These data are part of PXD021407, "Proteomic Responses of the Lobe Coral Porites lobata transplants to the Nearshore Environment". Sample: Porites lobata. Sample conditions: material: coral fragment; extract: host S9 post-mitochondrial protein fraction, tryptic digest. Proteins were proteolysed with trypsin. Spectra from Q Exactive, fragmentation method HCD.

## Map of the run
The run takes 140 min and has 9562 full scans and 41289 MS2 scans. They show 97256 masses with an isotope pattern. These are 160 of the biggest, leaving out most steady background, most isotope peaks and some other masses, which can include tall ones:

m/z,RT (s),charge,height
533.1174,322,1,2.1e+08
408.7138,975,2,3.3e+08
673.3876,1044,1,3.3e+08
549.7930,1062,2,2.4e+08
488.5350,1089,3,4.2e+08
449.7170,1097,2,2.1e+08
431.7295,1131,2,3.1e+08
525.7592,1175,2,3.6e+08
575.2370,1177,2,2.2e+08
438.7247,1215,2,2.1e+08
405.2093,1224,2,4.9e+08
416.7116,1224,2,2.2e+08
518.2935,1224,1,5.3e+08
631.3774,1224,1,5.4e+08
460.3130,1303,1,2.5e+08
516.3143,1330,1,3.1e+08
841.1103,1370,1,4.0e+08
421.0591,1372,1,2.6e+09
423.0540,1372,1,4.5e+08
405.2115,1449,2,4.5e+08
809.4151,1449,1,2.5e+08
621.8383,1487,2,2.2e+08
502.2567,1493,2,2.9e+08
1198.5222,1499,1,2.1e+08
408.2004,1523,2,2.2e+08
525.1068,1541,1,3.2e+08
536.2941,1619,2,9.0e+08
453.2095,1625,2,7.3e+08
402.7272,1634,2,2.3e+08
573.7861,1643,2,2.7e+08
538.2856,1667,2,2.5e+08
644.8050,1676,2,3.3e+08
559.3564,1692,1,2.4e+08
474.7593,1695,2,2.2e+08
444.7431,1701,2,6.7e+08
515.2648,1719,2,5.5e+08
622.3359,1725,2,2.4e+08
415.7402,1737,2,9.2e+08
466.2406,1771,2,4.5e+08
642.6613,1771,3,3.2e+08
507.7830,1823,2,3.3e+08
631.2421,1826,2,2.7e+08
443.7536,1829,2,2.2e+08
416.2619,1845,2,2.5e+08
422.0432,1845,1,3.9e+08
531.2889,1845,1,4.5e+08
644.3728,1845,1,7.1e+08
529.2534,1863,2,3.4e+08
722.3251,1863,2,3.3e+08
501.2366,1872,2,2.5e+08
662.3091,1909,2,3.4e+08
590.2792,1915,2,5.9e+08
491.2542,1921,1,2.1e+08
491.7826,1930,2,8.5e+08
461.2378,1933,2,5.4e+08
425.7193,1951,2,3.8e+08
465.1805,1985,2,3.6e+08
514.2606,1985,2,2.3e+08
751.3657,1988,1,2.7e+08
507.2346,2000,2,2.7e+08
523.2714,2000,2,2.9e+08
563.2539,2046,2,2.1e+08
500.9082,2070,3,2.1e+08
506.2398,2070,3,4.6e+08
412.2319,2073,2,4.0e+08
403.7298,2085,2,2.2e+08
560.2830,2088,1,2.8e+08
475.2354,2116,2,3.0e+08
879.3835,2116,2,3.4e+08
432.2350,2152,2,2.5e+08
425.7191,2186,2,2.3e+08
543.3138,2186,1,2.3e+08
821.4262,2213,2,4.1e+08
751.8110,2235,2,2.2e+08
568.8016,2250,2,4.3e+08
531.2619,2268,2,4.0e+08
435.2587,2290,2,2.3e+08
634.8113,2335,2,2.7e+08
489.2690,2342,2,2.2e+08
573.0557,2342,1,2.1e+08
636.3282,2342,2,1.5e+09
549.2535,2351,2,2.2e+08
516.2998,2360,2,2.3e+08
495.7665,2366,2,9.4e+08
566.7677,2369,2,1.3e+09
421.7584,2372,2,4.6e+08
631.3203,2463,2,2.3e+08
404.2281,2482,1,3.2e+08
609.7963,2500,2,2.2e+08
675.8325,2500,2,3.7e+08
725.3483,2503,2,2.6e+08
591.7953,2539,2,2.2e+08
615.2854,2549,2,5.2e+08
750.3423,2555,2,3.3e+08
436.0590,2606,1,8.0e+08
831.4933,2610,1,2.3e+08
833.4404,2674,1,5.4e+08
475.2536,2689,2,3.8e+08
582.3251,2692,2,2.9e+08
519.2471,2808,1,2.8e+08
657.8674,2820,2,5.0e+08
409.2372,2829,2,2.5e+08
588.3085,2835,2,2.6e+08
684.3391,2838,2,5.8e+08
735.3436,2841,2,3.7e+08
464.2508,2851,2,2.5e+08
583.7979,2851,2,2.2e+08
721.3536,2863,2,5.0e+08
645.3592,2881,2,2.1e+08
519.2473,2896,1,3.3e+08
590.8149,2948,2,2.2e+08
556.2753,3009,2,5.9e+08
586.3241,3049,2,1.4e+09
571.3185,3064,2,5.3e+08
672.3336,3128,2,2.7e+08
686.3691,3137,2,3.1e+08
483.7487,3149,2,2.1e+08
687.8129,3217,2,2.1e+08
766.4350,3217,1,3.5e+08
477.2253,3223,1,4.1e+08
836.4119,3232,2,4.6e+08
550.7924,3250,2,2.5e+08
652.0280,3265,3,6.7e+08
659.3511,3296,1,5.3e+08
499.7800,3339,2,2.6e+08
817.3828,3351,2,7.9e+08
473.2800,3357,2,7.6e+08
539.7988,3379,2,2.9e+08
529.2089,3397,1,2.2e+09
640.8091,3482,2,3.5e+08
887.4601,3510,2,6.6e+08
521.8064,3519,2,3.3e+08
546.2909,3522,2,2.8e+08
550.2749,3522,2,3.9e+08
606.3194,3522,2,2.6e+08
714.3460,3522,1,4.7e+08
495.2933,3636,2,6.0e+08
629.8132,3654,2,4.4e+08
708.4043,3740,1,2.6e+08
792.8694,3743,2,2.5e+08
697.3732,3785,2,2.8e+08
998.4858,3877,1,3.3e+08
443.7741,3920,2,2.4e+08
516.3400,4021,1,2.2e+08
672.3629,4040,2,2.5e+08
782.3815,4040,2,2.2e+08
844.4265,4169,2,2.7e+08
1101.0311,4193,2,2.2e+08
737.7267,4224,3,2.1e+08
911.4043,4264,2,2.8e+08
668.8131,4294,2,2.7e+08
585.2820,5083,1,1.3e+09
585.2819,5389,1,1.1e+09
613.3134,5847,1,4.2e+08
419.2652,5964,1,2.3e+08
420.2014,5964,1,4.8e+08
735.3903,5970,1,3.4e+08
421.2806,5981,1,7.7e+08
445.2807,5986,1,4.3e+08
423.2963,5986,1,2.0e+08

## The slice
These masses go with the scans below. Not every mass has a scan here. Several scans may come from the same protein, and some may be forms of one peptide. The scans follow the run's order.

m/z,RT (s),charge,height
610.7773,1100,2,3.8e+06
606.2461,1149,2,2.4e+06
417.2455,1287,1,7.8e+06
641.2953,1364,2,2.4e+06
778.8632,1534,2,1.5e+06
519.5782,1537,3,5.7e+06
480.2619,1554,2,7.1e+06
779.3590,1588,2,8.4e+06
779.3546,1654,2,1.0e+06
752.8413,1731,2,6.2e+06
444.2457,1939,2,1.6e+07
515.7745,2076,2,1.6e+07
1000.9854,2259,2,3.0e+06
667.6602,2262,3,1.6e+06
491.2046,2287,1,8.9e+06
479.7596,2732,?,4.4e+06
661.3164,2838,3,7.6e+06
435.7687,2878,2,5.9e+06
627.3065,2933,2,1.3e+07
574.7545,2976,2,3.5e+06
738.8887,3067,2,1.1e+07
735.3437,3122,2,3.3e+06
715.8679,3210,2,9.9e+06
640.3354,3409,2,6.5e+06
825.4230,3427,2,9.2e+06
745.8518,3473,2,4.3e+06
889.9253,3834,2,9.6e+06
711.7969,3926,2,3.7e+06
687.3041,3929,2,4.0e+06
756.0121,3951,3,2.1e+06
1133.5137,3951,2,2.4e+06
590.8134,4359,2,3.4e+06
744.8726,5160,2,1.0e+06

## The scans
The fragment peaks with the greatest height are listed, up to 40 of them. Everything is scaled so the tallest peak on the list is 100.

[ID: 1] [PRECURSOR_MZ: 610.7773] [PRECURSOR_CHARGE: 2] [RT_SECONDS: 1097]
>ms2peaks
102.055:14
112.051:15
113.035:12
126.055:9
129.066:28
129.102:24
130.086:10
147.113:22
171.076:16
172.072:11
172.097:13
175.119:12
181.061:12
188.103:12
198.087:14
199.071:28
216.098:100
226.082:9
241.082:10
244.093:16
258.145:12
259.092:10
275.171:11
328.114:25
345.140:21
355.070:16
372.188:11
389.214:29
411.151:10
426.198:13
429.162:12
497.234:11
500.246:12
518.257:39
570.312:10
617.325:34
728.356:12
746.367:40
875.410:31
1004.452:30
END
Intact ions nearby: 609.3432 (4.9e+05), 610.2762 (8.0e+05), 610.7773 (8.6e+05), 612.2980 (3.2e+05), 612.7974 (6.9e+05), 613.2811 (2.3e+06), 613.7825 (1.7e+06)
Explained peaks: 147.11 is y1 +K, 275.17 is y2 +Q, 389.21 is y3 +N, 518.26 is y4 +E, 617.33 is y5 +V, 746.37 is y6 +E, 875.41 is y7 +E, 1004.45 is y8 +E, 216.10 is b2 +TN, 345.14 is b3 +E, 129.10 is y1-H2O, 130.09 is y1-NH3, 258.15 is y2-NH3, 372.19 is y3-NH3, 500.25 is y4-H2O, 728.36 is y6-H2O, 198.09 is b2-H2O, 199.07 is b2-NH3, 328.11 is b3-NH3, 188.10 is a2, 226.08 is internal NE-H2O, 241.08 is internal EE-H2O, 244.09 is internal NE, 259.09 is internal EE, 102.06 is immonium E
Ranked matches:
* TNEEEVENQK at M+1 (near certain, 99%)

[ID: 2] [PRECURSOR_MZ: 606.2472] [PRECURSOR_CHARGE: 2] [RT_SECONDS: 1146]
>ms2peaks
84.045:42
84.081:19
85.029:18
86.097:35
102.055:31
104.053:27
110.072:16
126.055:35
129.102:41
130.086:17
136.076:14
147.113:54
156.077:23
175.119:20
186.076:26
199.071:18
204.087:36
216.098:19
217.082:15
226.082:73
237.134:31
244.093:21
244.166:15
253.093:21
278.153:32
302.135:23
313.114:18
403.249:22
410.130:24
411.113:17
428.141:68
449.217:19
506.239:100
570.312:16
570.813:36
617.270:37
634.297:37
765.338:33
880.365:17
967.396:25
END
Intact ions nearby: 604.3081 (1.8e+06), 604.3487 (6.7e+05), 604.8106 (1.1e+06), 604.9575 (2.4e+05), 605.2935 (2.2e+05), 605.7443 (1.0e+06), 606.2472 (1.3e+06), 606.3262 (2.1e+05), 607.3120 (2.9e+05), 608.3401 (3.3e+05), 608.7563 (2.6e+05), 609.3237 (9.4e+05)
Explained peaks: 147.11 is y1 +K, 278.15 is y2 +M, 449.22 is y4 +GN, 506.24 is y5 +G, 634.30 is y6 +Q, 765.34 is y7 +M, 880.37 is y8 +D, 967.40 is y9 +S, 244.09 is b2 +EN, 129.10 is y1-H2O, 130.09 is y1-NH3, 617.27 is y6-NH3, 226.08 is b2-H2O, 313.11 is b3-H2O, 428.14 is b4-H2O, 102.06 is a1, 216.10 is a2, 84.05 is immonium E-H2O, 84.08 is immonium K-NH3, 104.05 is immonium M
Ranked matches:
* ENSDMQGGNMK at M+1 (near certain, 99%)

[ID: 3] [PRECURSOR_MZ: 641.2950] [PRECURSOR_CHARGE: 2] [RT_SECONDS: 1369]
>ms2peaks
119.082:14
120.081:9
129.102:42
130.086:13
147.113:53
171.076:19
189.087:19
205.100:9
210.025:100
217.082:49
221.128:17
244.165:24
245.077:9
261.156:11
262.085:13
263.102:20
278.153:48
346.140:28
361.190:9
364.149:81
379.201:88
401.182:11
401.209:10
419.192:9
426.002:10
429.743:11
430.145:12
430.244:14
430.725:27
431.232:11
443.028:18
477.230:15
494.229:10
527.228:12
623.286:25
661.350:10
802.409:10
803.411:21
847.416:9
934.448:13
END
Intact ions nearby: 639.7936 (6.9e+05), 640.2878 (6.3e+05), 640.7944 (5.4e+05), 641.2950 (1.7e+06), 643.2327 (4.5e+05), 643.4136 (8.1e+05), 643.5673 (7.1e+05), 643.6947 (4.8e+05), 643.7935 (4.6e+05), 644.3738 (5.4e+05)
Explained peaks: 147.11 is y1 +K, 261.16 is y2 +N, 477.23 is y4 +SE, 661.35 is y6 +AL, 847.42 is y8 +GE, 934.45 is y9 +S, 217.08 is b2 +TD, 129.10 is y1-H2O, 130.09 is y1-NH3, 189.09 is a2
Ranked matches:
* TDESGEALSENK at M+2 (very likely, 90%)

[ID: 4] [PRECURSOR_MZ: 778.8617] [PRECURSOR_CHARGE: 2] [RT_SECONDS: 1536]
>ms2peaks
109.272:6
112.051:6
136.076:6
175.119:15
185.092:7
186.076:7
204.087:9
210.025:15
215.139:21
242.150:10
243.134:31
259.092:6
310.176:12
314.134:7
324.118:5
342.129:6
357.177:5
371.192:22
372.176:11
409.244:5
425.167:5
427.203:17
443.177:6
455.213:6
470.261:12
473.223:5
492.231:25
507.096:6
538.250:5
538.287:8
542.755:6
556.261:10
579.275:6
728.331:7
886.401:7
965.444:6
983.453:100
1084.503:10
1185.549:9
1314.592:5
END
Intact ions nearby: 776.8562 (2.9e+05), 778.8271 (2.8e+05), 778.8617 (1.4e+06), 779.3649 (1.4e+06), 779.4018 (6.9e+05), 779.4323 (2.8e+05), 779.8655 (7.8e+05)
Explained peaks: 175.12 is y1 +R, 427.20 is y3 +HD, 728.33 is y6 +SVD, 886.40 is y8 +GT, 983.45 is y9 +P, 492.23 is y9^2, 1084.50 is y10 +T, 542.76 is y10^2, 1185.55 is y11 +T, 1314.59 is y12 +E, 243.13 is b2 +IE, 372.18 is b3 +E, 473.22 is b4 +T, 965.44 is y9-H2O, 455.21 is b4-H2O, 556.26 is b5-H2O, 215.14 is a2, 259.09 is internal EE, 357.18 is internal TTPG
Ranked matches:
* IEETTPGTSVDHDR (near certain, 99%)

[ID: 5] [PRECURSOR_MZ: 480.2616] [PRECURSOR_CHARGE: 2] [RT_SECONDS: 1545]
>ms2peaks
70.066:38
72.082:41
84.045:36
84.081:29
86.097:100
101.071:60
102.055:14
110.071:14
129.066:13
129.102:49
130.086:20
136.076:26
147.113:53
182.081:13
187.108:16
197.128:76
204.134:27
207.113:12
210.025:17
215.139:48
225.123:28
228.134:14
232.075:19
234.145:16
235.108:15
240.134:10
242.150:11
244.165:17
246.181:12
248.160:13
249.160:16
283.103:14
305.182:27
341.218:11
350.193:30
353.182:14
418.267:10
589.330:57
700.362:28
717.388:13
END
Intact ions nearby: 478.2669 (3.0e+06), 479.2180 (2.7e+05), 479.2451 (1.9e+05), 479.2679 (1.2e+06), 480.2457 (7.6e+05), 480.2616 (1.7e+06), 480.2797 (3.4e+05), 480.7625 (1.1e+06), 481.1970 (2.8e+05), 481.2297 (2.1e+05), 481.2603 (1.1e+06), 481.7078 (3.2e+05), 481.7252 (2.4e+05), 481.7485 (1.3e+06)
Explained peaks: 147.11 is y1 +K, 248.16 is y2 +T, 305.18 is y3 +G, 418.27 is y4 +L, 589.33 is y6 +GN, 717.39 is y7 +Q, 129.10 is y1-H2O, 130.09 is y1-NH3, 700.36 is y7-NH3, 350.19 is y7-H2O^2, 225.12 is b2-H2O, 353.18 is b3-H2O, 102.06 is a1, 215.14 is a2, 228.13 is internal NL, 242.15 is internal LQ, 84.05 is immonium E-H2O, 84.08 is immonium K-NH3, 86.10 is immonium L/I, 101.07 is immonium Q
Ranked matches:
* ELQGNLGTK (near certain, 99%)

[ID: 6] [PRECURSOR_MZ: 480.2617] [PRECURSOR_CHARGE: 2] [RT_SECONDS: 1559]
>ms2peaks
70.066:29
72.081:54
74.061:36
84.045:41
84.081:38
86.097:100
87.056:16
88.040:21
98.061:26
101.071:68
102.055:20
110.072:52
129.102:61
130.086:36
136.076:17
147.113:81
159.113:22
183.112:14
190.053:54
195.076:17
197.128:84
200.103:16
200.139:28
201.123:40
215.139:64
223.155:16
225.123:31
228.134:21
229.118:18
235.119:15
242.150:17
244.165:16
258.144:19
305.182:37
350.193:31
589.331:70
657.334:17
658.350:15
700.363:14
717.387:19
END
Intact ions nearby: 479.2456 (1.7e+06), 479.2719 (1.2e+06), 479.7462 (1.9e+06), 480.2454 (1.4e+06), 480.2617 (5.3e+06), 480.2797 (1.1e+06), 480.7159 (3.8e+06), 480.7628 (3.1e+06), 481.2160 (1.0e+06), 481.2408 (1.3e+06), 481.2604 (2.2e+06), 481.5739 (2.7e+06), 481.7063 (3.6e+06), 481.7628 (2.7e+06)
Same precursor as scan 5 and at about the same time. The peaks in common include scan 5's y1, y3, y6 and y7.
Explained peaks: 147.11 is y1 +K, 305.18 is y3 +GT, 589.33 is y6 +GNL, 717.39 is y7 +Q, 129.10 is y1-H2O, 130.09 is y1-NH3, 201.12 is y4-NH3^2, 258.14 is y5-NH3^2, 700.36 is y7-NH3, 350.19 is y7-H2O^2, 225.12 is b2-H2O, 102.06 is a1, 215.14 is a2, 200.14 is internal NL-CO, 228.13 is internal NL, 242.15 is internal LQ, 74.06 is immonium T, 84.05 is immonium E-H2O, 84.08 is immonium K-NH3, 86.10 is immonium L/I, 87.06 is immonium N, 101.07 is immonium Q
Ranked matches:
* ELQGNLGTK (very likely, 90%)

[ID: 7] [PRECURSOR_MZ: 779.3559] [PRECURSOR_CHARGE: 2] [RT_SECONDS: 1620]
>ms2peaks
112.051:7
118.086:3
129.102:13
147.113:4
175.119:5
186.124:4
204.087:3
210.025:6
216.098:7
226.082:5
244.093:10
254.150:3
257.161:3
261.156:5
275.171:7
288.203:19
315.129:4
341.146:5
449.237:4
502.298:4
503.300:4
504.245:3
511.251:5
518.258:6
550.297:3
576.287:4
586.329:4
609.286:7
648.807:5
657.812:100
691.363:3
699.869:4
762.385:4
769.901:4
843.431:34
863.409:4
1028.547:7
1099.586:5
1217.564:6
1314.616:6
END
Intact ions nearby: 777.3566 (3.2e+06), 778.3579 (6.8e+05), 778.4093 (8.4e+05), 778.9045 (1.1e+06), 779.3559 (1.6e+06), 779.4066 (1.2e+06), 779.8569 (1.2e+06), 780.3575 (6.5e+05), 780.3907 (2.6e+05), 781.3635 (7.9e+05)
Explained peaks: 147.11 is y1 +K, 261.16 is y2 +N, 449.24 is y4 +TS, 691.36 is y6 +LE, 863.41 is y8 +GD, 1217.56 is y11 +PEQ, 609.29 is y11^2, 1314.62 is y12 +P, 657.81 is y12^2, 244.09 is b2 +NE, 341.15 is b3 +P, 129.10 is y1-H2O, 648.81 is y12-H2O^2, 226.08 is b2-H2O, 216.10 is a2, 315.13 is internal EQG
Ranked matches:
* NEPPEQGDLETSNK (near certain, 99%)

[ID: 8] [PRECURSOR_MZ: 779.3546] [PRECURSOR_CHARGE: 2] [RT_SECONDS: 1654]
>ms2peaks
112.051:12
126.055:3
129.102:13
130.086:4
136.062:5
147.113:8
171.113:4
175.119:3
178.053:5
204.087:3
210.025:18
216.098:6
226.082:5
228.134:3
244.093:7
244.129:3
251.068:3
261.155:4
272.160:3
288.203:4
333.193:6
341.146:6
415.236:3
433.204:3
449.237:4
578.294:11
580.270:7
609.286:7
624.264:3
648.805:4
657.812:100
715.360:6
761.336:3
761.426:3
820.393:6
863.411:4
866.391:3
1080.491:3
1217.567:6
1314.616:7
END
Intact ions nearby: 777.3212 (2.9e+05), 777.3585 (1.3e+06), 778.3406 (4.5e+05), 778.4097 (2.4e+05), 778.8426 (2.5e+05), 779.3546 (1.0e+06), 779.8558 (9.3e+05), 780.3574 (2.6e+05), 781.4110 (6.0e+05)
The same precursor as scan 7. Shared peaks include that scan's y1, y2, y4, y8, y11, y11^2, y12 and y12^2.
Explained peaks: 147.11 is y1 +K, 261.16 is y2 +N, 449.24 is y4 +TS, 863.41 is y8, 1217.57 is y11 +PEQ, 609.29 is y11^2, 1314.62 is y12 +P, 657.81 is y12^2, 244.09 is b2 +NE, 341.15 is b3 +P, 129.10 is y1-H2O, 130.09 is y1-NH3, 244.13 is y2-NH3, 648.81 is y12-H2O^2, 226.08 is b2-H2O, 216.10 is a2, 624.26 is internal PPEQGD
Ranked matches:
* NEPPEQGDLETSNK (very likely, 90%)

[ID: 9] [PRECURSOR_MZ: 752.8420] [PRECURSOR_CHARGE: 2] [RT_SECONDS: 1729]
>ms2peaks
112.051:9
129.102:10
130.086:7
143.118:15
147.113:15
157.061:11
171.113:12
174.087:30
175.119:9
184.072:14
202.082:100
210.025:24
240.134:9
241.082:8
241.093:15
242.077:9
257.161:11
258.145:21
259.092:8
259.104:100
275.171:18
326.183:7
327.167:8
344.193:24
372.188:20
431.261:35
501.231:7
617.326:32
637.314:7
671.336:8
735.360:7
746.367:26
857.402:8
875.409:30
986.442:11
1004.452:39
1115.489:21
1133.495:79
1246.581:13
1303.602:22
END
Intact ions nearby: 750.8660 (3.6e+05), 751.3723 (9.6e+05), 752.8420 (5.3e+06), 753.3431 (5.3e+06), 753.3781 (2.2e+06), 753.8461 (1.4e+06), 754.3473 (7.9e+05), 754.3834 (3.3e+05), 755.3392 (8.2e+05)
Explained peaks: 147.11 is y1 +K, 275.17 is y2 +Q, 431.26 is y4 +GV, 617.33 is y6 +GE, 746.37 is y7 +E, 875.41 is y8 +E, 1004.45 is y9 +E, 1133.50 is y10 +E, 1246.58 is y11 +I, 1303.60 is y12 +G, 202.08 is b2 +NS, 259.10 is b3 +G, 372.19 is b4 +I, 501.23 is b5 +E, 129.10 is y1-H2O, 130.09 is y1-NH3, 257.16 is y2-H2O, 258.15 is y2-NH3, 857.40 is y8-H2O, 986.44 is y9-H2O, 1115.49 is y10-H2O, 184.07 is b2-H2O, 241.09 is b3-H2O, 242.08 is b3-NH3, 174.09 is a2, 344.19 is a4, 143.12 is internal GI-CO, 171.11 is internal GI, 241.08 is internal EE-H2O, 259.09 is internal EE
Ranked matches:
* NSGIEEEEGEGVQK (near certain, 99%)

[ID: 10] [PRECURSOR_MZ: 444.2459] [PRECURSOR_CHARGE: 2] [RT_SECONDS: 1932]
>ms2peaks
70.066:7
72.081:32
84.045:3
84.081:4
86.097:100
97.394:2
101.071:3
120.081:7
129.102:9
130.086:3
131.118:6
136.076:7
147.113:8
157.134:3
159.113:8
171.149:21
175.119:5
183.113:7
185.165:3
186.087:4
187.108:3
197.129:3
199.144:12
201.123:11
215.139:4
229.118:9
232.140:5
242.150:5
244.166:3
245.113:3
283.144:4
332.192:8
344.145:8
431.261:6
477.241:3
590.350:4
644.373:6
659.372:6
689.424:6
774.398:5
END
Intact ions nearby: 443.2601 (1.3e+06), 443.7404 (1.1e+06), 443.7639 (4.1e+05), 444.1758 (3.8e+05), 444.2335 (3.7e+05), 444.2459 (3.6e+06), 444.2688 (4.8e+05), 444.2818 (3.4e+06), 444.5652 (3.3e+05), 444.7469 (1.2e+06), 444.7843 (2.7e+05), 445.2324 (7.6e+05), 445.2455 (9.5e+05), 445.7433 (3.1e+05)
Explained peaks: 147.11 is y1 +K, 332.19 is y3 +GQ, 431.26 is y4 +V, 659.37 is y6 +DI, 774.40 is y7 +D, 229.12 is b2 +LD, 344.15 is b3 +D, 129.10 is y1-H2O, 130.09 is y1-NH3, 201.12 is a2, 186.09 is internal GQ, 72.08 is immonium V, 84.05 is immonium Q-NH3, 84.08 is immonium K-NH3, 86.10 is immonium L/I, 101.07 is immonium Q
Ranked matches:
* LDDIVGQK (near certain, 98%)

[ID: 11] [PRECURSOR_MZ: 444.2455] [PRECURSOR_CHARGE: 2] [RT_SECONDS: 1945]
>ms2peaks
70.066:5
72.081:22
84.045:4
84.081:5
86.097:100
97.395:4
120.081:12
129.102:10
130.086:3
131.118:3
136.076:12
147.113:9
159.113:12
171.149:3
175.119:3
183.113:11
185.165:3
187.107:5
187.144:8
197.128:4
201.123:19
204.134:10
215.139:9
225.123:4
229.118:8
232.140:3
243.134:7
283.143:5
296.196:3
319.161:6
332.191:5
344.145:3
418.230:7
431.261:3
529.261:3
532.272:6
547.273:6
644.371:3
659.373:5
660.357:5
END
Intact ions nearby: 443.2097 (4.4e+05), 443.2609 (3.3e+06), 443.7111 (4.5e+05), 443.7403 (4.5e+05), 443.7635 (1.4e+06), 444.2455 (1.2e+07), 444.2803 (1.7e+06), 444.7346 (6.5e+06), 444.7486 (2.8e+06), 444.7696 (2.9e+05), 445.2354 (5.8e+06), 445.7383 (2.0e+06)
The same precursor as scan 10 and at about the same time. Shared peaks include that scan's b2, b3, y1, y3, y4 and y6.
Explained peaks: 147.11 is y1 +K, 332.19 is y3 +GQ, 431.26 is y4 +V, 659.37 is y6 +DI, 229.12 is b2 +LD, 344.15 is b3 +D, 129.10 is y1-H2O, 130.09 is y1-NH3, 201.12 is a2, 72.08 is immonium V, 84.05 is immonium Q-NH3, 84.08 is immonium K-NH3, 86.10 is immonium L/I
Ranked matches:
* LDDIVGQK (likely, 75%)

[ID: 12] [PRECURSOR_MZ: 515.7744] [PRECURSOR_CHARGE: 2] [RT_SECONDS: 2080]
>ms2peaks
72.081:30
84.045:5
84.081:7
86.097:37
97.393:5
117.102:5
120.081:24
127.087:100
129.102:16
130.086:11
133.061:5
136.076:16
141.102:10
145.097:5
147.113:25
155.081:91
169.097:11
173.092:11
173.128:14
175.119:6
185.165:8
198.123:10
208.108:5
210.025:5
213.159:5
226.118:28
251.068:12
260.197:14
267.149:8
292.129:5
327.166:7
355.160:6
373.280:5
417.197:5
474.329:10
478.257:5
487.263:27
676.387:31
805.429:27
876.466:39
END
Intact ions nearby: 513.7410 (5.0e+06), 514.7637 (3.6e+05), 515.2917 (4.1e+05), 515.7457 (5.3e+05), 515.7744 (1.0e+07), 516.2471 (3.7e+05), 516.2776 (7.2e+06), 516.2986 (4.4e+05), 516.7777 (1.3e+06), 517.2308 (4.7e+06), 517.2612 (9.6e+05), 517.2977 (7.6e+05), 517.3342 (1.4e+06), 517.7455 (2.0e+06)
Explained peaks: 147.11 is y1 +K, 260.20 is y2 +I, 373.28 is y3 +L, 474.33 is y4 +T, 676.39 is y6 +SD, 805.43 is y7 +E, 876.47 is y8 +A, 487.26 is y9^2 +P, 155.08 is b2 +GP, 226.12 is b3 +A, 355.16 is b4 +E, 129.10 is y1-H2O, 130.09 is y1-NH3, 478.26 is y9-H2O^2, 208.11 is b3-H2O, 127.09 is a2, 198.12 is a3, 327.17 is a4, 141.10 is internal PA-CO, 169.10 is internal PA, 417.20 is internal SDTL, 84.05 is immonium E-H2O, 84.08 is immonium K-NH3, 86.10 is immonium L/I
Ranked matches:
* GPAESDTLIK (near certain, 99%)

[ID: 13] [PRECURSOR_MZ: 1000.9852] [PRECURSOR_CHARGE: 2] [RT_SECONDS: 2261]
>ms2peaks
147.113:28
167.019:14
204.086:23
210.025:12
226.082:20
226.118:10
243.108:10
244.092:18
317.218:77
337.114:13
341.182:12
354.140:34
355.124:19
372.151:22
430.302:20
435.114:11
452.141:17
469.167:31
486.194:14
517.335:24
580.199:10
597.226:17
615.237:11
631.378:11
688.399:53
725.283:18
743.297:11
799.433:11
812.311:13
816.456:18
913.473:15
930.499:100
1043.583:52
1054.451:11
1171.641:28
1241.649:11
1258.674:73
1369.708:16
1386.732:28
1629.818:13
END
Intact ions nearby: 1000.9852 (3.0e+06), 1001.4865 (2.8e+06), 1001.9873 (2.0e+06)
Explained peaks: 147.11 is y1 +K, 317.22 is y3 +GI, 430.30 is y4 +I, 517.34 is y5 +S, 631.38 is y6 +N, 688.40 is y7 +G, 816.46 is y8 +Q, 930.50 is y9 +N, 1043.58 is y10 +I, 1171.64 is y11 +Q, 1258.67 is y12 +S, 1386.73 is y13 +Q, 1629.82 is y15 +DQ, 244.09 is b2 +EN, 372.15 is b3 +Q, 615.24 is b5 +DQ, 743.30 is b6 +Q, 799.43 is y8-NH3, 913.47 is y9-NH3, 1241.65 is y12-NH3, 1369.71 is y13-NH3, 226.08 is b2-H2O, 354.14 is b3-H2O, 355.12 is b3-NH3, 469.17 is b4-H2O, 597.23 is b5-H2O, 725.28 is b6-H2O, 812.31 is b7-H2O, 1054.45 is b9-NH3, 243.11 is internal NQ, 486.19 is internal NQDQ
Ranked matches:
* ENQDQQSQINQGNSIGIK (near certain, 99%)

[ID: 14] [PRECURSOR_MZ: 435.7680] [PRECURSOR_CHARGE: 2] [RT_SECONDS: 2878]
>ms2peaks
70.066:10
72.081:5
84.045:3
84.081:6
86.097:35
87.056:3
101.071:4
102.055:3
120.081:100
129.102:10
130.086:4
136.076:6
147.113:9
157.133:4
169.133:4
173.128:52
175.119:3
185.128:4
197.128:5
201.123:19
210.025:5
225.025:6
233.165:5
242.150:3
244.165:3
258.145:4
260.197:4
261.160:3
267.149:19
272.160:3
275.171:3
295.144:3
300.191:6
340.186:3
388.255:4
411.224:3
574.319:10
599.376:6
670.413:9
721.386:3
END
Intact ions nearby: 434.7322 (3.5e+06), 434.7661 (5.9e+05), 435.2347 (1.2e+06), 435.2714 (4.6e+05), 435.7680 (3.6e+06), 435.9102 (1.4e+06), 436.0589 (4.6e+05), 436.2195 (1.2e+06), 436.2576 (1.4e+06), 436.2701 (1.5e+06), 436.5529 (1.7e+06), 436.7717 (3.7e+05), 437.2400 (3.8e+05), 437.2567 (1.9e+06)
Explained peaks: 147.11 is y1 +K, 260.20 is y2 +L, 599.38 is y5 +PIE, 300.19 is y5^2, 670.41 is y6 +A, 201.12 is b2 +SI, 272.16 is b3 +A, 129.10 is y1-H2O, 130.09 is y1-NH3, 173.13 is a2, 244.17 is a3, 157.13 is internal IA-CO, 185.13 is internal IA, 340.19 is internal PIE, 411.22 is internal APIE, 70.07 is immonium P, 84.05 is immonium E-H2O, 84.08 is immonium K-NH3, 86.10 is immonium L/I, 102.06 is immonium E
Ranked matches:
* SIAPIELK (very likely, 95%)

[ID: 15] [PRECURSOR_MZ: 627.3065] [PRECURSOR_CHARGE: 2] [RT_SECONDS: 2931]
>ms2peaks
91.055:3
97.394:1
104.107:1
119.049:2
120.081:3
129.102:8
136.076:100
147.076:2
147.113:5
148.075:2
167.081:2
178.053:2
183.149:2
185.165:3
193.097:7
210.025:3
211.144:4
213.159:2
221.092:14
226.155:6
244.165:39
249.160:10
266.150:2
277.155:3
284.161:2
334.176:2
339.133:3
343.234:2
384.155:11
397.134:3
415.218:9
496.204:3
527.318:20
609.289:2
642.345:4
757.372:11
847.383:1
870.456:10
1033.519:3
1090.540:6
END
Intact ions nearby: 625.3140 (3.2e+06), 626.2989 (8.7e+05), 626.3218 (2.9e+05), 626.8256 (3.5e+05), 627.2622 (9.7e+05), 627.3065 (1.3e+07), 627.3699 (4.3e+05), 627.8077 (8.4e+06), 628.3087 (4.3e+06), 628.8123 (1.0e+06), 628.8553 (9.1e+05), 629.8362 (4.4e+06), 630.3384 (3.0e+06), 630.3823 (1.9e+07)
Explained peaks: 147.11 is y1 +K, 244.17 is y2 +P, 343.23 is y3 +V, 527.32 is y5 +PS, 642.35 is y6 +D, 757.37 is y7 +D, 870.46 is y8 +L, 1033.52 is y9 +Y, 1090.54 is y10 +G, 221.09 is b2 +YG, 384.16 is b3 +Y, 129.10 is y1-H2O, 226.16 is y2-H2O, 193.10 is a2, 249.16 is internal YL-CO, 266.15 is internal PSV-H2O, 277.16 is internal YL, 284.16 is internal PSV, 334.18 is internal GYL, 136.08 is immonium Y
Ranked matches:
* YGYLDDPSVPK (near certain, 99%)

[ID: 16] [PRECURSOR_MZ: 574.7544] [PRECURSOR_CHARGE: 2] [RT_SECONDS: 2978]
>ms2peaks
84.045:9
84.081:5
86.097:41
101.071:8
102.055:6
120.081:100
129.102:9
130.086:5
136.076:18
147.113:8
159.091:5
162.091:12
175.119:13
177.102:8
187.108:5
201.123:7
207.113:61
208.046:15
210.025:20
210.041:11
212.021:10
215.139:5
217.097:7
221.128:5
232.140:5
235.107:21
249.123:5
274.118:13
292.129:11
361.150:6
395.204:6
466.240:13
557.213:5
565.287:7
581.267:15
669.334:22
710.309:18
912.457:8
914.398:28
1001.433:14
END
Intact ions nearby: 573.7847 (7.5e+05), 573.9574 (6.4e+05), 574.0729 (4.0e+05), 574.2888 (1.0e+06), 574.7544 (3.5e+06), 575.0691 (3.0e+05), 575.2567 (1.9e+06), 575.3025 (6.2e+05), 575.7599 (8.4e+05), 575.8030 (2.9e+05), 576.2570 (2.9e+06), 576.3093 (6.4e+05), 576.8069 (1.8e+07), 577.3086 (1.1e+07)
Explained peaks: 175.12 is y1 +R, 232.14 is y2 +G, 395.20 is y3 +Y, 466.24 is y4 +A, 581.27 is y5 +D, 710.31 is y6 +E, 914.40 is y8 +GF, 1001.43 is y9 +S, 235.11 is b2 +FS, 292.13 is b3 +G, 217.10 is b2-H2O, 274.12 is b3-H2O, 207.11 is a2, 84.05 is immonium E-H2O, 102.06 is immonium E, 120.08 is immonium F, 136.08 is immonium Y
Ranked matches:
* FSGFEDAYGR (near certain, 99%)

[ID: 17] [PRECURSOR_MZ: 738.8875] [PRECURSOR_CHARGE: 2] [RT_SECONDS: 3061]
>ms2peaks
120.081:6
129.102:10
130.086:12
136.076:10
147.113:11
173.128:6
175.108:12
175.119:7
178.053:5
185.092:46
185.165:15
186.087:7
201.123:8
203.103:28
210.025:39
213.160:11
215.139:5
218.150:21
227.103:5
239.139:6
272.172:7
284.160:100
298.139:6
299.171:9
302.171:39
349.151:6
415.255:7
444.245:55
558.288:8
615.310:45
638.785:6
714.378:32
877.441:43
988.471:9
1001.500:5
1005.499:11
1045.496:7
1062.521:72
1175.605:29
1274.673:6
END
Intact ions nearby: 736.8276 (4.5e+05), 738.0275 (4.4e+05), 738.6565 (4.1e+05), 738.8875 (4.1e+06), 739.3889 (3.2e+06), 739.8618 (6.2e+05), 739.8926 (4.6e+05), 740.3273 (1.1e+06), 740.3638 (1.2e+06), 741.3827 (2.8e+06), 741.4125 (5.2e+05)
Explained peaks: 147.11 is y1 +K, 218.15 is y2 +A, 444.25 is y4 +PE, 558.29 is y5 +N, 615.31 is y6 +G, 714.38 is y7 +V, 877.44 is y8 +Y, 1005.50 is y9 +Q, 1062.52 is y10 +G, 1175.61 is y11 +L, 1274.67 is y12 +V, 203.10 is b2 +TT, 302.17 is b3 +V, 415.26 is b4 +L, 129.10 is y1-H2O, 130.09 is y1-NH3, 201.12 is y2-NH3, 988.47 is y9-NH3, 1045.50 is y10-NH3, 185.09 is b2-H2O, 284.16 is b3-H2O, 175.11 is a2, 185.17 is internal VL-CO, 186.09 is internal GQ, 213.16 is internal VL, 227.10 is internal PE, 298.14 is internal PEA, 299.17 is internal LGQ, 349.15 is internal GQY, 136.08 is immonium Y
Ranked matches:
* TTVLGQYVGNPEAK (near certain, 99%)

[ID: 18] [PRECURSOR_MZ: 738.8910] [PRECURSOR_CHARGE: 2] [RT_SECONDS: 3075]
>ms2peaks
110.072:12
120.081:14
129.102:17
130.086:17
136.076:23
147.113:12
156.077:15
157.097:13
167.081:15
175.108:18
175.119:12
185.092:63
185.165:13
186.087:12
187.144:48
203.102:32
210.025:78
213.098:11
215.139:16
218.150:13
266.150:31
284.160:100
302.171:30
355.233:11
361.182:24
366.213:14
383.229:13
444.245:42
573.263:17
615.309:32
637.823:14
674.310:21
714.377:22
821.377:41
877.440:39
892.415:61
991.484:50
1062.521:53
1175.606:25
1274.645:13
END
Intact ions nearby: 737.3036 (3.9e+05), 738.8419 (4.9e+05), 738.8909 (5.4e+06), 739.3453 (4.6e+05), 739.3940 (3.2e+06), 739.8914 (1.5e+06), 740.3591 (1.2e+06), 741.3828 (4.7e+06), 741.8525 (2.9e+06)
The same precursor as scan 17 and at about the same time. The peaks in common include scan 17's y1, y2, y4, y6, y7, y8, y10 and y11.
Explained peaks: 147.11 is y1 +K, 218.15 is y2 +A, 444.25 is y4 +PE, 615.31 is y6 +GN, 714.38 is y7 +V, 877.44 is y8 +Y, 1062.52 is y10 +GQ, 1175.61 is y11 +L, 203.10 is b2 +TT, 302.17 is b3 +V, 129.10 is y1-H2O, 130.09 is y1-NH3, 185.09 is b2-H2O, 284.16 is b3-H2O, 175.11 is a2, 157.10 is internal VG, 186.09 is internal GQ, 136.08 is immonium Y
Ranked matches:
* TTVLGQYVGNPEAK (near certain, 99%)

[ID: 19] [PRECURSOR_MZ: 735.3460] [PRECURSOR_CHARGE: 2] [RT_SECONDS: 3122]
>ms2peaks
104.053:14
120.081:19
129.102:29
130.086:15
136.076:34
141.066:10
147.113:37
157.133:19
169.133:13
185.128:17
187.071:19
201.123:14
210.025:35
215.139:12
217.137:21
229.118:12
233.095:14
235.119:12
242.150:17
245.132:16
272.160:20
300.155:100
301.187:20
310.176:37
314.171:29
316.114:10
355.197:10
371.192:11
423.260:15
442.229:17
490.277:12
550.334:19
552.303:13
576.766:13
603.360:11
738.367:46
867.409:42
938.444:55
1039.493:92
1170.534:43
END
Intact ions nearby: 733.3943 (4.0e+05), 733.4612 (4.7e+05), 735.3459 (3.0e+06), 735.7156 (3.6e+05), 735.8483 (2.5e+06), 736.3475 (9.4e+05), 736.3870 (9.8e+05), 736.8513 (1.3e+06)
Explained peaks: 147.11 is y1 +K, 310.18 is y2 +Y, 423.26 is y3 +I, 552.30 is y4 +E, 738.37 is y6 +GE, 867.41 is y7 +E, 938.44 is y8 +A, 1039.49 is y9 +T, 1170.53 is y10 +M, 187.07 is b2 +AD, 300.16 is b3 +I, 129.10 is y1-H2O, 130.09 is y1-NH3, 576.77 is y10-H2O^2, 272.16 is a3, 201.12 is internal DI-CO, 217.14 is internal IM-CO, 229.12 is internal DI, 233.10 is internal MT, 245.13 is internal IM, 316.11 is internal EGE, 104.05 is immonium M, 136.08 is immonium Y
Ranked matches:
* ADIMTAEGEEIYK (near certain, 99%)

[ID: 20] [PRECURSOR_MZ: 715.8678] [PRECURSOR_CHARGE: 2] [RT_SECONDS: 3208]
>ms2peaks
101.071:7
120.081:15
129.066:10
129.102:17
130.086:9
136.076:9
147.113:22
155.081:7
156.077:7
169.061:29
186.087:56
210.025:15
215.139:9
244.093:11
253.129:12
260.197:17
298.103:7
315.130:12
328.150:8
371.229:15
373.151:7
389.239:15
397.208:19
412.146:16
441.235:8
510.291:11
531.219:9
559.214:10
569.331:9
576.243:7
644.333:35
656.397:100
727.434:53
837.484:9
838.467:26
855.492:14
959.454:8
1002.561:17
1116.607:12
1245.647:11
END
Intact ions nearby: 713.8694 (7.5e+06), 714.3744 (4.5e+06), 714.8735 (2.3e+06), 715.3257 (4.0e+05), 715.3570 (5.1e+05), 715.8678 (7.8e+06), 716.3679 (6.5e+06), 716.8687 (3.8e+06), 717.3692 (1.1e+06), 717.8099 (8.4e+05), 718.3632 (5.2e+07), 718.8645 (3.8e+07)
Explained peaks: 147.11 is y1 +K, 260.20 is y2 +L, 389.24 is y3 +E, 656.40 is y6 +PGI, 727.43 is y7 +A, 855.49 is y8 +Q, 1002.56 is y9 +F, 1116.61 is y10 +N, 1245.65 is y11 +E, 186.09 is b2 +GQ, 315.13 is b3 +E, 576.24 is b5 +NF, 129.10 is y1-H2O, 130.09 is y1-NH3, 371.23 is y3-H2O, 837.48 is y8-H2O, 838.47 is y8-NH3, 169.06 is b2-NH3, 298.10 is b3-NH3, 412.15 is b4-NH3, 559.21 is b5-NH3, 155.08 is internal PG, 244.09 is internal EN, 397.21 is internal PGIE, 510.29 is internal PGIEL, 101.07 is immonium Q, 120.08 is immonium F
Ranked matches:
* GQENFQAPGIELK (near certain, 99%)

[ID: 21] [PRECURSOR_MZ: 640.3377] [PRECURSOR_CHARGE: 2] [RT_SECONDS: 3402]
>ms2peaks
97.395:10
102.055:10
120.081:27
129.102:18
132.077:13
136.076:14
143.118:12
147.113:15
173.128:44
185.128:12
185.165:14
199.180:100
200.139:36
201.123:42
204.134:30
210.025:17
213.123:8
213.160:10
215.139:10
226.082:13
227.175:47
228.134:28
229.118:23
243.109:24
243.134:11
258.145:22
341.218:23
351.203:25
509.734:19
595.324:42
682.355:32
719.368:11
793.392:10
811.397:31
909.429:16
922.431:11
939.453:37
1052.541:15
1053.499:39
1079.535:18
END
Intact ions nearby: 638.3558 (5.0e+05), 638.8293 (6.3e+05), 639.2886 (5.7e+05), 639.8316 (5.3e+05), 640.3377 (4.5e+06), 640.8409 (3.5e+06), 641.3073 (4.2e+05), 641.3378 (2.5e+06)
Explained peaks: 147.11 is y1 +K, 204.13 is y2 +G, 351.20 is y3 +F, 595.32 is y5 +PF, 682.36 is y6 +S, 811.40 is y7 +E, 939.45 is y8 +Q, 1053.50 is y9 +N, 227.18 is b2 +IL, 341.22 is b3 +N, 129.10 is y1-H2O, 793.39 is y7-H2O, 922.43 is y8-NH3, 199.18 is a2, 200.14 is internal LN-CO, 228.13 is internal LN, 243.11 is internal NQ, 102.06 is immonium E, 120.08 is immonium F
Ranked matches:
* ILNQESPFFGK (near certain, 99%)

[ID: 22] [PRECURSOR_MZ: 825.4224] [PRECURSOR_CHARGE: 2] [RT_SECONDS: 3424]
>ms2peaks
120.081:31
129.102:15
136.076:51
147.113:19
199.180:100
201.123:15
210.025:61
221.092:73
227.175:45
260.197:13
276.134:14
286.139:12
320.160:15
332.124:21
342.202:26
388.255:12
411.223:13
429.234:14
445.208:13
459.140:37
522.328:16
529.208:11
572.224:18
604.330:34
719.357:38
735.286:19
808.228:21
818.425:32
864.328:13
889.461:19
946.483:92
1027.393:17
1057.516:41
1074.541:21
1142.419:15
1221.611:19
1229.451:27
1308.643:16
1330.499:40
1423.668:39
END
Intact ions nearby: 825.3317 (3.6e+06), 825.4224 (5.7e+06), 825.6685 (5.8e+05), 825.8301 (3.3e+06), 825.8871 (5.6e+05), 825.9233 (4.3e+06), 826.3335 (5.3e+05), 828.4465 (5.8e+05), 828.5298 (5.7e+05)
Explained peaks: 147.11 is y1 +K, 260.20 is y2 +L, 388.26 is y3 +Q, 604.33 is y5 +TD, 719.36 is y6 +D, 818.43 is y7 +V, 889.46 is y8 +A, 946.48 is y9 +G, 1074.54 is y10 +Q, 1221.61 is y11 +F, 1308.64 is y12 +S, 1423.67 is y13 +D, 227.18 is b2 +II, 342.20 is b3 +D, 429.23 is b4 +S, 129.10 is y1-H2O, 1057.52 is y10-NH3, 411.22 is b4-H2O, 199.18 is a2, 276.13 is internal FQ, 286.14 is internal AVD, 120.08 is immonium F
Ranked matches:
* IIDSFQGAVDTDQLK (near certain, 99%)

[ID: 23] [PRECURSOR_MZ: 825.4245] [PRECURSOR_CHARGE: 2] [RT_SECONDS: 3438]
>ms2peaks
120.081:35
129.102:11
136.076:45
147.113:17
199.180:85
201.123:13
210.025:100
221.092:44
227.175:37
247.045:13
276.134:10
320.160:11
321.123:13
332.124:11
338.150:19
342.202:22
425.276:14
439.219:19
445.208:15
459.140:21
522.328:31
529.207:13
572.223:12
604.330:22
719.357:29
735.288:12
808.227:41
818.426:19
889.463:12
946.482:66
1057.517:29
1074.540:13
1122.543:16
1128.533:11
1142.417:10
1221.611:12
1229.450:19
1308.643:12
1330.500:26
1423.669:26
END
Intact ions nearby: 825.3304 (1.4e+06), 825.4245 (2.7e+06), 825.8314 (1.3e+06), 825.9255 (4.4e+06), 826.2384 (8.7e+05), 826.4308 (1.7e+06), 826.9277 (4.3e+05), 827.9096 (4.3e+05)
Same precursor as scan 22 and at about the same time. The peaks in common include that scan's y6, y7, y8, y9, y10, y11, y12 and y13.
Explained peaks: 147.11 is y1 +K, 604.33 is y5, 719.36 is y6 +D, 818.43 is y7 +V, 889.46 is y8 +A, 946.48 is y9 +G, 1074.54 is y10 +Q, 1221.61 is y11 +F, 1308.64 is y12 +S, 1423.67 is y13 +D, 227.18 is b2 +II, 342.20 is b3 +D, 129.10 is y1-H2O, 1057.52 is y10-NH3, 199.18 is a2, 276.13 is internal FQ, 120.08 is immonium F
Ranked matches:
* IIDSFQGAVDTDQLK (near certain, 99%)

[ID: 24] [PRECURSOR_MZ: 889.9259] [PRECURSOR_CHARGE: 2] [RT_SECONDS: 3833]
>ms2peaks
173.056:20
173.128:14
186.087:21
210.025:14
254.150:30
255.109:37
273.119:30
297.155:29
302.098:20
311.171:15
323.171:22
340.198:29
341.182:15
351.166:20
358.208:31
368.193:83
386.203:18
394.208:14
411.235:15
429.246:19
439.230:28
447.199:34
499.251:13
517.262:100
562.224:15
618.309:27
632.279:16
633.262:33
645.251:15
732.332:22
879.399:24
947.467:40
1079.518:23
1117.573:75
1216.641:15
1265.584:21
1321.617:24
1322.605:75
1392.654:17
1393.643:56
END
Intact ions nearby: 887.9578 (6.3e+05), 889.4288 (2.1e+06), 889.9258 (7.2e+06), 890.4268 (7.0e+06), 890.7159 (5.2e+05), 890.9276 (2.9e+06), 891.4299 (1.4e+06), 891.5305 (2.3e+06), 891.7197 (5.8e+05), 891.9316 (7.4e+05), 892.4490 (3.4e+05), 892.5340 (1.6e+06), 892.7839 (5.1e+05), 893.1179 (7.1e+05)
Explained peaks: 517.26 is y5, 618.31 is y6 +T, 947.47 is y9 +TDL, 1117.57 is y11 +GI, 1216.64 is y12 +V, 173.06 is b2 +GD, 302.10 is b3 +E, 499.25 is y5-H2O, 645.25 is b6-NH3
Ranked matches:
* GDEFNVGITDLTPTDGK (very likely, 90%)

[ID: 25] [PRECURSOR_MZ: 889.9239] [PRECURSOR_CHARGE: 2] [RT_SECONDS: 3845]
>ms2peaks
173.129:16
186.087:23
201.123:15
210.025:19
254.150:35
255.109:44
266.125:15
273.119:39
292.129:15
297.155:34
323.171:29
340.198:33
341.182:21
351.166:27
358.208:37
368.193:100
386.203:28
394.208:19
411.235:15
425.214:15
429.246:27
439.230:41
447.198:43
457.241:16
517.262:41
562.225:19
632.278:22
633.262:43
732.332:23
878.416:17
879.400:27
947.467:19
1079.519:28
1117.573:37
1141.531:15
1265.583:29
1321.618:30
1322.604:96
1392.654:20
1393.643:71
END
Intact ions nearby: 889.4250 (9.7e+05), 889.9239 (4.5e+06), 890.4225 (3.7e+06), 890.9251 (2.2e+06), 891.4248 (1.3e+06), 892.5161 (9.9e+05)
Explained peaks: 447.20 is y3 +HQY, 632.28 is y5 +AN, 878.42 is y7 +FV, 1321.62 is y12, 1392.65 is y13 +A, 186.09 is b3 +GGA, 273.12 is b4 +S, 386.20 is b5 +L, 457.24 is b6 +A, 292.13 is y2-H2O, 255.11 is b4-H2O, 368.19 is b5-H2O, 439.23 is b6-H2O, 358.21 is a5, 429.25 is a6
Ranked matches:
* GGASLAGGESLFVANHQY at M+1 (very likely, 90%)

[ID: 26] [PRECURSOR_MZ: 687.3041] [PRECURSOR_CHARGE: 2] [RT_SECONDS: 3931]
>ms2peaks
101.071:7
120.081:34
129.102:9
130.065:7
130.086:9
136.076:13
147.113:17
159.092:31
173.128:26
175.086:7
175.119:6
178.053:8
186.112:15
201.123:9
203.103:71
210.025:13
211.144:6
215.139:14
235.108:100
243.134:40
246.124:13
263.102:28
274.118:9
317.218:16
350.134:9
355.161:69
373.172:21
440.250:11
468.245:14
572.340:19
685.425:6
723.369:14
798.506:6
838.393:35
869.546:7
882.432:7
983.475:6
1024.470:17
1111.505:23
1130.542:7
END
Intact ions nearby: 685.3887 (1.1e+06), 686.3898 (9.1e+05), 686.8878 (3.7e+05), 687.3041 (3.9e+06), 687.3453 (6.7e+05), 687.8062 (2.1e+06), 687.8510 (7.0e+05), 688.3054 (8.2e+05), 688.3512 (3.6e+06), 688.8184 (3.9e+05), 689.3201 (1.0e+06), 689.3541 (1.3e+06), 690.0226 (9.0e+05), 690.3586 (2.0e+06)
Explained peaks: 147.11 is y1 +K, 317.22 is y3 +GI, 723.37 is y6 +NYE, 838.39 is y7 +D, 1024.47 is y8 +W, 1111.51 is y9 +S, 263.10 is b2 +DF, 350.13 is b3 +S, 129.10 is y1-H2O, 130.09 is y1-NH3, 235.11 is a2, 246.12 is internal SW-CO, 274.12 is internal SW, 120.08 is immonium F, 136.08 is immonium Y, 159.09 is immonium W
Ranked matches:
* DFSWDNYEGIK (near certain, 99%)

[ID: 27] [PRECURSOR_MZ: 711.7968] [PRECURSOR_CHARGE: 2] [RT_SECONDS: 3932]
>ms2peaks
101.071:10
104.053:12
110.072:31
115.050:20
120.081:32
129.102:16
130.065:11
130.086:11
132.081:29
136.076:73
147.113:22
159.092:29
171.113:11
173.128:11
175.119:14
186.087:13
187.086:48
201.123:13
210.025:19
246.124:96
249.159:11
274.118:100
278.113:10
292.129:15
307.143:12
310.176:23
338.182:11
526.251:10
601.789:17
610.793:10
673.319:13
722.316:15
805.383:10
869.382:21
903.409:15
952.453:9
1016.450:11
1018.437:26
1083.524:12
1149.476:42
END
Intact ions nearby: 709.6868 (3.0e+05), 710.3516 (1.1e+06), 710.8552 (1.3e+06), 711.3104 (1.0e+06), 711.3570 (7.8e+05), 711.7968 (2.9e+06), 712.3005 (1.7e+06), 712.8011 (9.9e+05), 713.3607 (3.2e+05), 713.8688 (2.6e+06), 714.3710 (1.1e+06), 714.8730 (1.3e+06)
Explained peaks: 147.11 is y1 +K, 310.18 is y2 +Y, 526.25 is y4 +TD, 673.32 is y5 +F, 903.41 is y7 +TE, 1018.44 is y8 +D, 1149.48 is y9 +M, 274.12 is b2 +SW, 129.10 is y1-H2O, 130.09 is y1-NH3, 246.12 is a2, 104.05 is immonium M, 120.08 is immonium F, 136.08 is immonium Y, 159.09 is immonium W
Ranked matches:
* SWMDTEFTDYK (near certain, 99%)

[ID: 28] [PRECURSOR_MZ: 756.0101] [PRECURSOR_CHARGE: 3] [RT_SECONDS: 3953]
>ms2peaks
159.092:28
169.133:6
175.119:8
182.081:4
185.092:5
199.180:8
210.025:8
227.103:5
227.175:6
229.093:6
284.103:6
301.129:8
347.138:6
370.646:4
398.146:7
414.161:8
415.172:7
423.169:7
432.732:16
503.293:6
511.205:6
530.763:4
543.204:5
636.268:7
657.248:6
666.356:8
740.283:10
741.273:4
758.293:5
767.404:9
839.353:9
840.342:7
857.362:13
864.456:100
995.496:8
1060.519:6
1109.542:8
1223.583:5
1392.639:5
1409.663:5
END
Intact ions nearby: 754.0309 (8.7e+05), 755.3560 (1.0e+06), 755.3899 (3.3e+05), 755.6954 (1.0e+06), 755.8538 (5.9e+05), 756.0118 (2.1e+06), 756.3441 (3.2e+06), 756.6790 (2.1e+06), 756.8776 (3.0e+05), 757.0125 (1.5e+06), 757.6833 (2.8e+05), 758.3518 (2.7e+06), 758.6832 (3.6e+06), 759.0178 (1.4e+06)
Explained peaks: 175.12 is y1 +R, 503.29 is y4 +NLT, 666.36 is y5 +Y, 767.40 is y6 +T, 864.46 is y7 +P, 432.73 is y7^2, 995.50 is y8 +M, 1109.54 is y9 +N, 1223.58 is y10 +N, 1409.66 is y11 +W, 185.09 is b2 +PS, 414.16 is b5 +GGD, 543.20 is b6 +E, 657.25 is b7 +N, 758.29 is b8 +T, 857.36 is b9 +V, 1392.64 is y11-NH3, 740.28 is b8-H2O, 741.27 is b8-NH3, 839.35 is b9-H2O, 840.34 is b9-NH3, 229.09 is internal NN, 301.13 is internal WN, 415.17 is internal WNN, 159.09 is immonium W
Ranked matches:
* PSGGDENTVWNNMPTYNLTR (near certain, 99%)

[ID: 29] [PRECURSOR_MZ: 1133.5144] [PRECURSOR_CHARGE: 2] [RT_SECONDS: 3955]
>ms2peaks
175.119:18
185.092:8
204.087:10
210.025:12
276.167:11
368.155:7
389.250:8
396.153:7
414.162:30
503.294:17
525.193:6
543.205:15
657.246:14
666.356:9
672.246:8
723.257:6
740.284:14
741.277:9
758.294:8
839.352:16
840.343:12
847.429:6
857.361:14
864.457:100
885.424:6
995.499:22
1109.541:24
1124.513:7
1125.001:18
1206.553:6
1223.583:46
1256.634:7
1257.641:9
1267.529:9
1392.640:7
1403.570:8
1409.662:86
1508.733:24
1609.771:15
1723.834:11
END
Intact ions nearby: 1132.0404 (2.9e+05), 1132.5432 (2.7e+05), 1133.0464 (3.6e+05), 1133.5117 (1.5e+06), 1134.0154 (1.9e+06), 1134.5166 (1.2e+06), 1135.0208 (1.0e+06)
Same neutral mass as scan 28, in a different charge state and at about the same time. Recurring here: scan 28's y1, y4, y5, y7, y8, y9, y10 and y11.
Explained peaks: 175.12 is y1 +R, 276.17 is y2 +T, 389.25 is y3 +L, 503.29 is y4 +N, 666.36 is y5 +Y, 864.46 is y7 +PT, 995.50 is y8 +M, 1109.54 is y9 +N, 1223.58 is y10 +N, 1409.66 is y11 +W, 1508.73 is y12 +V, 1609.77 is y13 +T, 1723.83 is y14 +N, 185.09 is b2 +PS, 414.16 is b5 +GGD, 543.21 is b6 +E, 657.25 is b7 +N, 758.29 is b8 +T, 857.36 is b9 +V, 847.43 is y7-NH3, 1206.55 is y10-NH3, 1392.64 is y11-NH3, 396.15 is b5-H2O, 525.19 is b6-H2O, 740.28 is b8-H2O, 839.35 is b9-H2O, 840.34 is b9-NH3, 1124.51 is precursor-H2O^2, 1125.00 is precursor-NH3^2
Ranked matches:
* PSGGDENTVWNNMPTYNLTR (near certain, 99%)

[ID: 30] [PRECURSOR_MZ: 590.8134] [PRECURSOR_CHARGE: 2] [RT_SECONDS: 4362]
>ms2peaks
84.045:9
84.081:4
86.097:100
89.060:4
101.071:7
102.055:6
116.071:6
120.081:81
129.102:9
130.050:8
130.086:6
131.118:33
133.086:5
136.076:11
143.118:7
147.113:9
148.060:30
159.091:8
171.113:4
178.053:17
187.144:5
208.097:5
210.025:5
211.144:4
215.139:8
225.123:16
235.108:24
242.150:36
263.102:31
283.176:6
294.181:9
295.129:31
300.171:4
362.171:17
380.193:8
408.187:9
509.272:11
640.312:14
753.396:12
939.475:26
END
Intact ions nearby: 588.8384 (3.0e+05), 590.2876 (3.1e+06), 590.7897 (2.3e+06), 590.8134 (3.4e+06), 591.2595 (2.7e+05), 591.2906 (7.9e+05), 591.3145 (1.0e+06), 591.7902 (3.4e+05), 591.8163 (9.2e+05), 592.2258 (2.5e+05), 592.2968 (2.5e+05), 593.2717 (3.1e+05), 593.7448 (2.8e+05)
Explained peaks: 147.11 is y1 +K, 294.18 is y2 +F, 509.27 is y4 +SQ, 640.31 is y5 +M, 753.40 is y6 +L, 939.48 is y7 +W, 242.15 is b2 +LQ, 129.10 is y1-H2O, 130.09 is y1-NH3, 225.12 is b2-NH3, 300.17 is internal WL, 84.05 is immonium Q-NH3, 84.08 is immonium K-NH3, 86.10 is immonium L/I, 101.07 is immonium Q, 120.08 is immonium F, 159.09 is immonium W
Ranked matches:
* LQWLMSQFK (near certain, 99%)

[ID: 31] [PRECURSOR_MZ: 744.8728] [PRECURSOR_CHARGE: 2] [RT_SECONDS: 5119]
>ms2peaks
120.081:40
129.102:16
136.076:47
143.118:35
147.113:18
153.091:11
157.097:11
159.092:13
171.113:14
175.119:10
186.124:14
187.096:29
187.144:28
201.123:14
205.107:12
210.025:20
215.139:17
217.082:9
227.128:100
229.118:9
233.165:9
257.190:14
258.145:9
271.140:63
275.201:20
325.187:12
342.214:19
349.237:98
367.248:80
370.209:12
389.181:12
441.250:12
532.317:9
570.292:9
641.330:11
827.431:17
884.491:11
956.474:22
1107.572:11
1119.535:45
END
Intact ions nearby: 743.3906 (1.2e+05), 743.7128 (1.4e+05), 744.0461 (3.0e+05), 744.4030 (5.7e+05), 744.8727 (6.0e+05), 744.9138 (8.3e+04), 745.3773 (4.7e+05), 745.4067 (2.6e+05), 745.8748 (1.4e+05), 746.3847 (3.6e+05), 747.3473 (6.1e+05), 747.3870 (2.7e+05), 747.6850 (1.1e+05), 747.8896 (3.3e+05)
Explained peaks: 147.11 is y1 +K, 441.25 is y3 +FF, 570.29 is y4 +E, 641.33 is y5 +A, 827.43 is y7 +SV, 956.47 is y8 +E, 1119.54 is y9 +Y, 157.10 is b2 +VG, 271.14 is b3 +N, 370.21 is b4 +V, 129.10 is a2, 342.21 is a4, 258.15 is internal SVA, 120.08 is immonium F, 136.08 is immonium Y
Ranked matches:
* VGNVYESVAEFFK (near certain, 99%)

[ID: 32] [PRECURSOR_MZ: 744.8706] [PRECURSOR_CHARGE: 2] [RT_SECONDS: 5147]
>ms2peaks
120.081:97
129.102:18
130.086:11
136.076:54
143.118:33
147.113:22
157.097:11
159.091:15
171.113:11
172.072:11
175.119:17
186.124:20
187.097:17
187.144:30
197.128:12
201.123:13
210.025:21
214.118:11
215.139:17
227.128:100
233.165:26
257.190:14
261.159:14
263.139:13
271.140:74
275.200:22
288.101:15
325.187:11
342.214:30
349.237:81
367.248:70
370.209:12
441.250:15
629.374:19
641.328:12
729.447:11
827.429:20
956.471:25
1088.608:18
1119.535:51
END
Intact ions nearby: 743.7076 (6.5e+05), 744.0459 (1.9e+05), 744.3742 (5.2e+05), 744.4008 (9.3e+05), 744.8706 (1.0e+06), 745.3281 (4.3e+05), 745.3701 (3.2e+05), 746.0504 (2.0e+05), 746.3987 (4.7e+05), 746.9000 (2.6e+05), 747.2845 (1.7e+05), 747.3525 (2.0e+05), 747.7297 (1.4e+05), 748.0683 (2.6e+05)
Same precursor as scan 31 and at about the same time. The peaks in common include that scan's b3, b4, y1, y3, y5, y7, y8 and y9.
Explained peaks: 147.11 is y1 +K, 441.25 is y3 +FF, 641.33 is y5 +AE, 827.43 is y7 +SV, 956.47 is y8 +E, 1119.54 is y9 +Y, 157.10 is b2 +VG, 271.14 is b3 +N, 370.21 is b4 +V, 130.09 is y1-NH3, 129.10 is a2, 342.21 is a4, 120.08 is immonium F, 136.08 is immonium Y
Ranked matches:
* VGNVYESVAEFFK (near certain, 99%)

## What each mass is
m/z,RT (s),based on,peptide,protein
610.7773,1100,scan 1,TNEEEVENQK at M+1,JAB domain-containing protein (A0ABN8NMR8)
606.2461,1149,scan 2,ENSDMQGGNMK at M+1,JAB domain-containing protein (A0ABN8NMR8)
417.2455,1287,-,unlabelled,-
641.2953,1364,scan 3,TDESGEALSENK at M+2,JAB domain-containing protein (A0ABN8NMR8)
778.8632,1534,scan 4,IEETTPGTSVDHDR,JAB domain-containing protein (A0ABN8NMR8)
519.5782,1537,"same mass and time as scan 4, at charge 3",IEETTPGTSVDHDR,JAB domain-containing protein (A0ABN8NMR8)
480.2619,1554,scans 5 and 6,ELQGNLGTK,JAB domain-containing protein (A0ABN8NMR8)
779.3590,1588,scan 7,NEPPEQGDLETSNK,JAB domain-containing protein (A0ABN8NMR8)
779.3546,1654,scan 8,NEPPEQGDLETSNK,JAB domain-containing protein (A0ABN8NMR8)
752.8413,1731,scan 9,NSGIEEEEGEGVQK,JAB domain-containing protein (A0ABN8NMR8)
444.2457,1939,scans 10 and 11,LDDIVGQK,Thioredoxin domain-containing protein (A0ABN8Q0F0)
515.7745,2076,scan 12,GPAESDTLIK,Glucose-6-phosphate 1-dehydrogenase (A0ABN8NC68)
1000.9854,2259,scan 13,ENQDQQSQINQGNSIGIK,JAB domain-containing protein (A0ABN8NMR8)
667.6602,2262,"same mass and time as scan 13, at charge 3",ENQDQQSQINQGNSIGIK,JAB domain-containing protein (A0ABN8NMR8)
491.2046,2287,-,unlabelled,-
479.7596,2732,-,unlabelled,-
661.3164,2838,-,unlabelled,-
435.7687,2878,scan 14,SIAPIELK,Glucose-6-phosphate 1-dehydrogenase (A0ABN8NC68)
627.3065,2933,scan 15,YGYLDDPSVPK,Glucose-6-phosphate 1-dehydrogenase (A0ABN8NC68)
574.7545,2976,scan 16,FSGFEDAYGR,Transferrin-like domain-containing protein (A0ABN8RDS0)
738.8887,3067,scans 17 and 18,TTVLGQYVGNPEAK,Glucose-6-phosphate 1-dehydrogenase (A0ABN8NC68)
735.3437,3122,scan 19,ADIMTAEGEEIYK,Transferrin-like domain-containing protein (A0ABN8RDS0)
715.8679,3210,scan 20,GQENFQAPGIELK,JAB domain-containing protein (A0ABN8NMR8)
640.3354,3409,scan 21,ILNQESPFFGK,JAB domain-containing protein (A0ABN8NMR8)
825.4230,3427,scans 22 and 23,IIDSFQGAVDTDQLK,Thioredoxin domain-containing protein (A0ABN8Q0F0)
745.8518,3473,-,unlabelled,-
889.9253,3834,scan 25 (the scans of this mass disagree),GGASLAGGESLFVANHQY at M+1,Fructose-bisphosphate aldolase (A0ABN8NH48)
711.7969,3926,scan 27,SWMDTEFTDYK,Transferrin-like domain-containing protein (A0ABN8RDS0)
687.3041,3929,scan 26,DFSWDNYEGIK,Transferrin-like domain-containing protein (A0ABN8RDS0)
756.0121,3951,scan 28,PSGGDENTVWNNMPTYNLTR,JAB domain-containing protein (A0ABN8NMR8)
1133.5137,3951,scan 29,PSGGDENTVWNNMPTYNLTR,JAB domain-containing protein (A0ABN8NMR8)
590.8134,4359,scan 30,LQWLMSQFK,Transferrin-like domain-containing protein (A0ABN8RDS0)
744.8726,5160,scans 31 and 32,VGNVYESVAEFFK,Transferrin-like domain-containing protein (A0ABN8RDS0)

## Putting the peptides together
- Scans 1, 2, 3, 4, 5, 6, 7, 8, 9, 13, 20, 21, 24, 28 and 29: 12 peptides of JAB domain-containing protein (PLOB_00023660, A0ABN8NMR8). These scans cover residues 110-129, 171-181, 197-213, 279-288, 294-307, 319-372, 403-416, 553-566 and 576-584 of its 968 residues.
- Scans 10, 22 and 23: 2 peptides of Thioredoxin domain-containing protein (PLOB_00050115, A0ABN8Q0F0). These scans cover residues 73-80 and 117-131 of its 139 residues. Scan 11 may belong here too.
- Scans 12, 14, 15, 17 and 18: 4 peptides of Glucose-6-phosphate 1-dehydrogenase (PLOB_00009937, A0ABN8NC68). These scans cover residues 310-331, 336-346 and 504-513 of its 531 residues.
- Scans 16, 19, 26, 27, 30, 31 and 32: 6 peptides of Transferrin-like domain-containing protein (PLOB_00018976, A0ABN8RDS0). These scans cover residues 124-136, 163-172, 226-238, 715-725, 787-797 and 826-834 of its 1370 residues.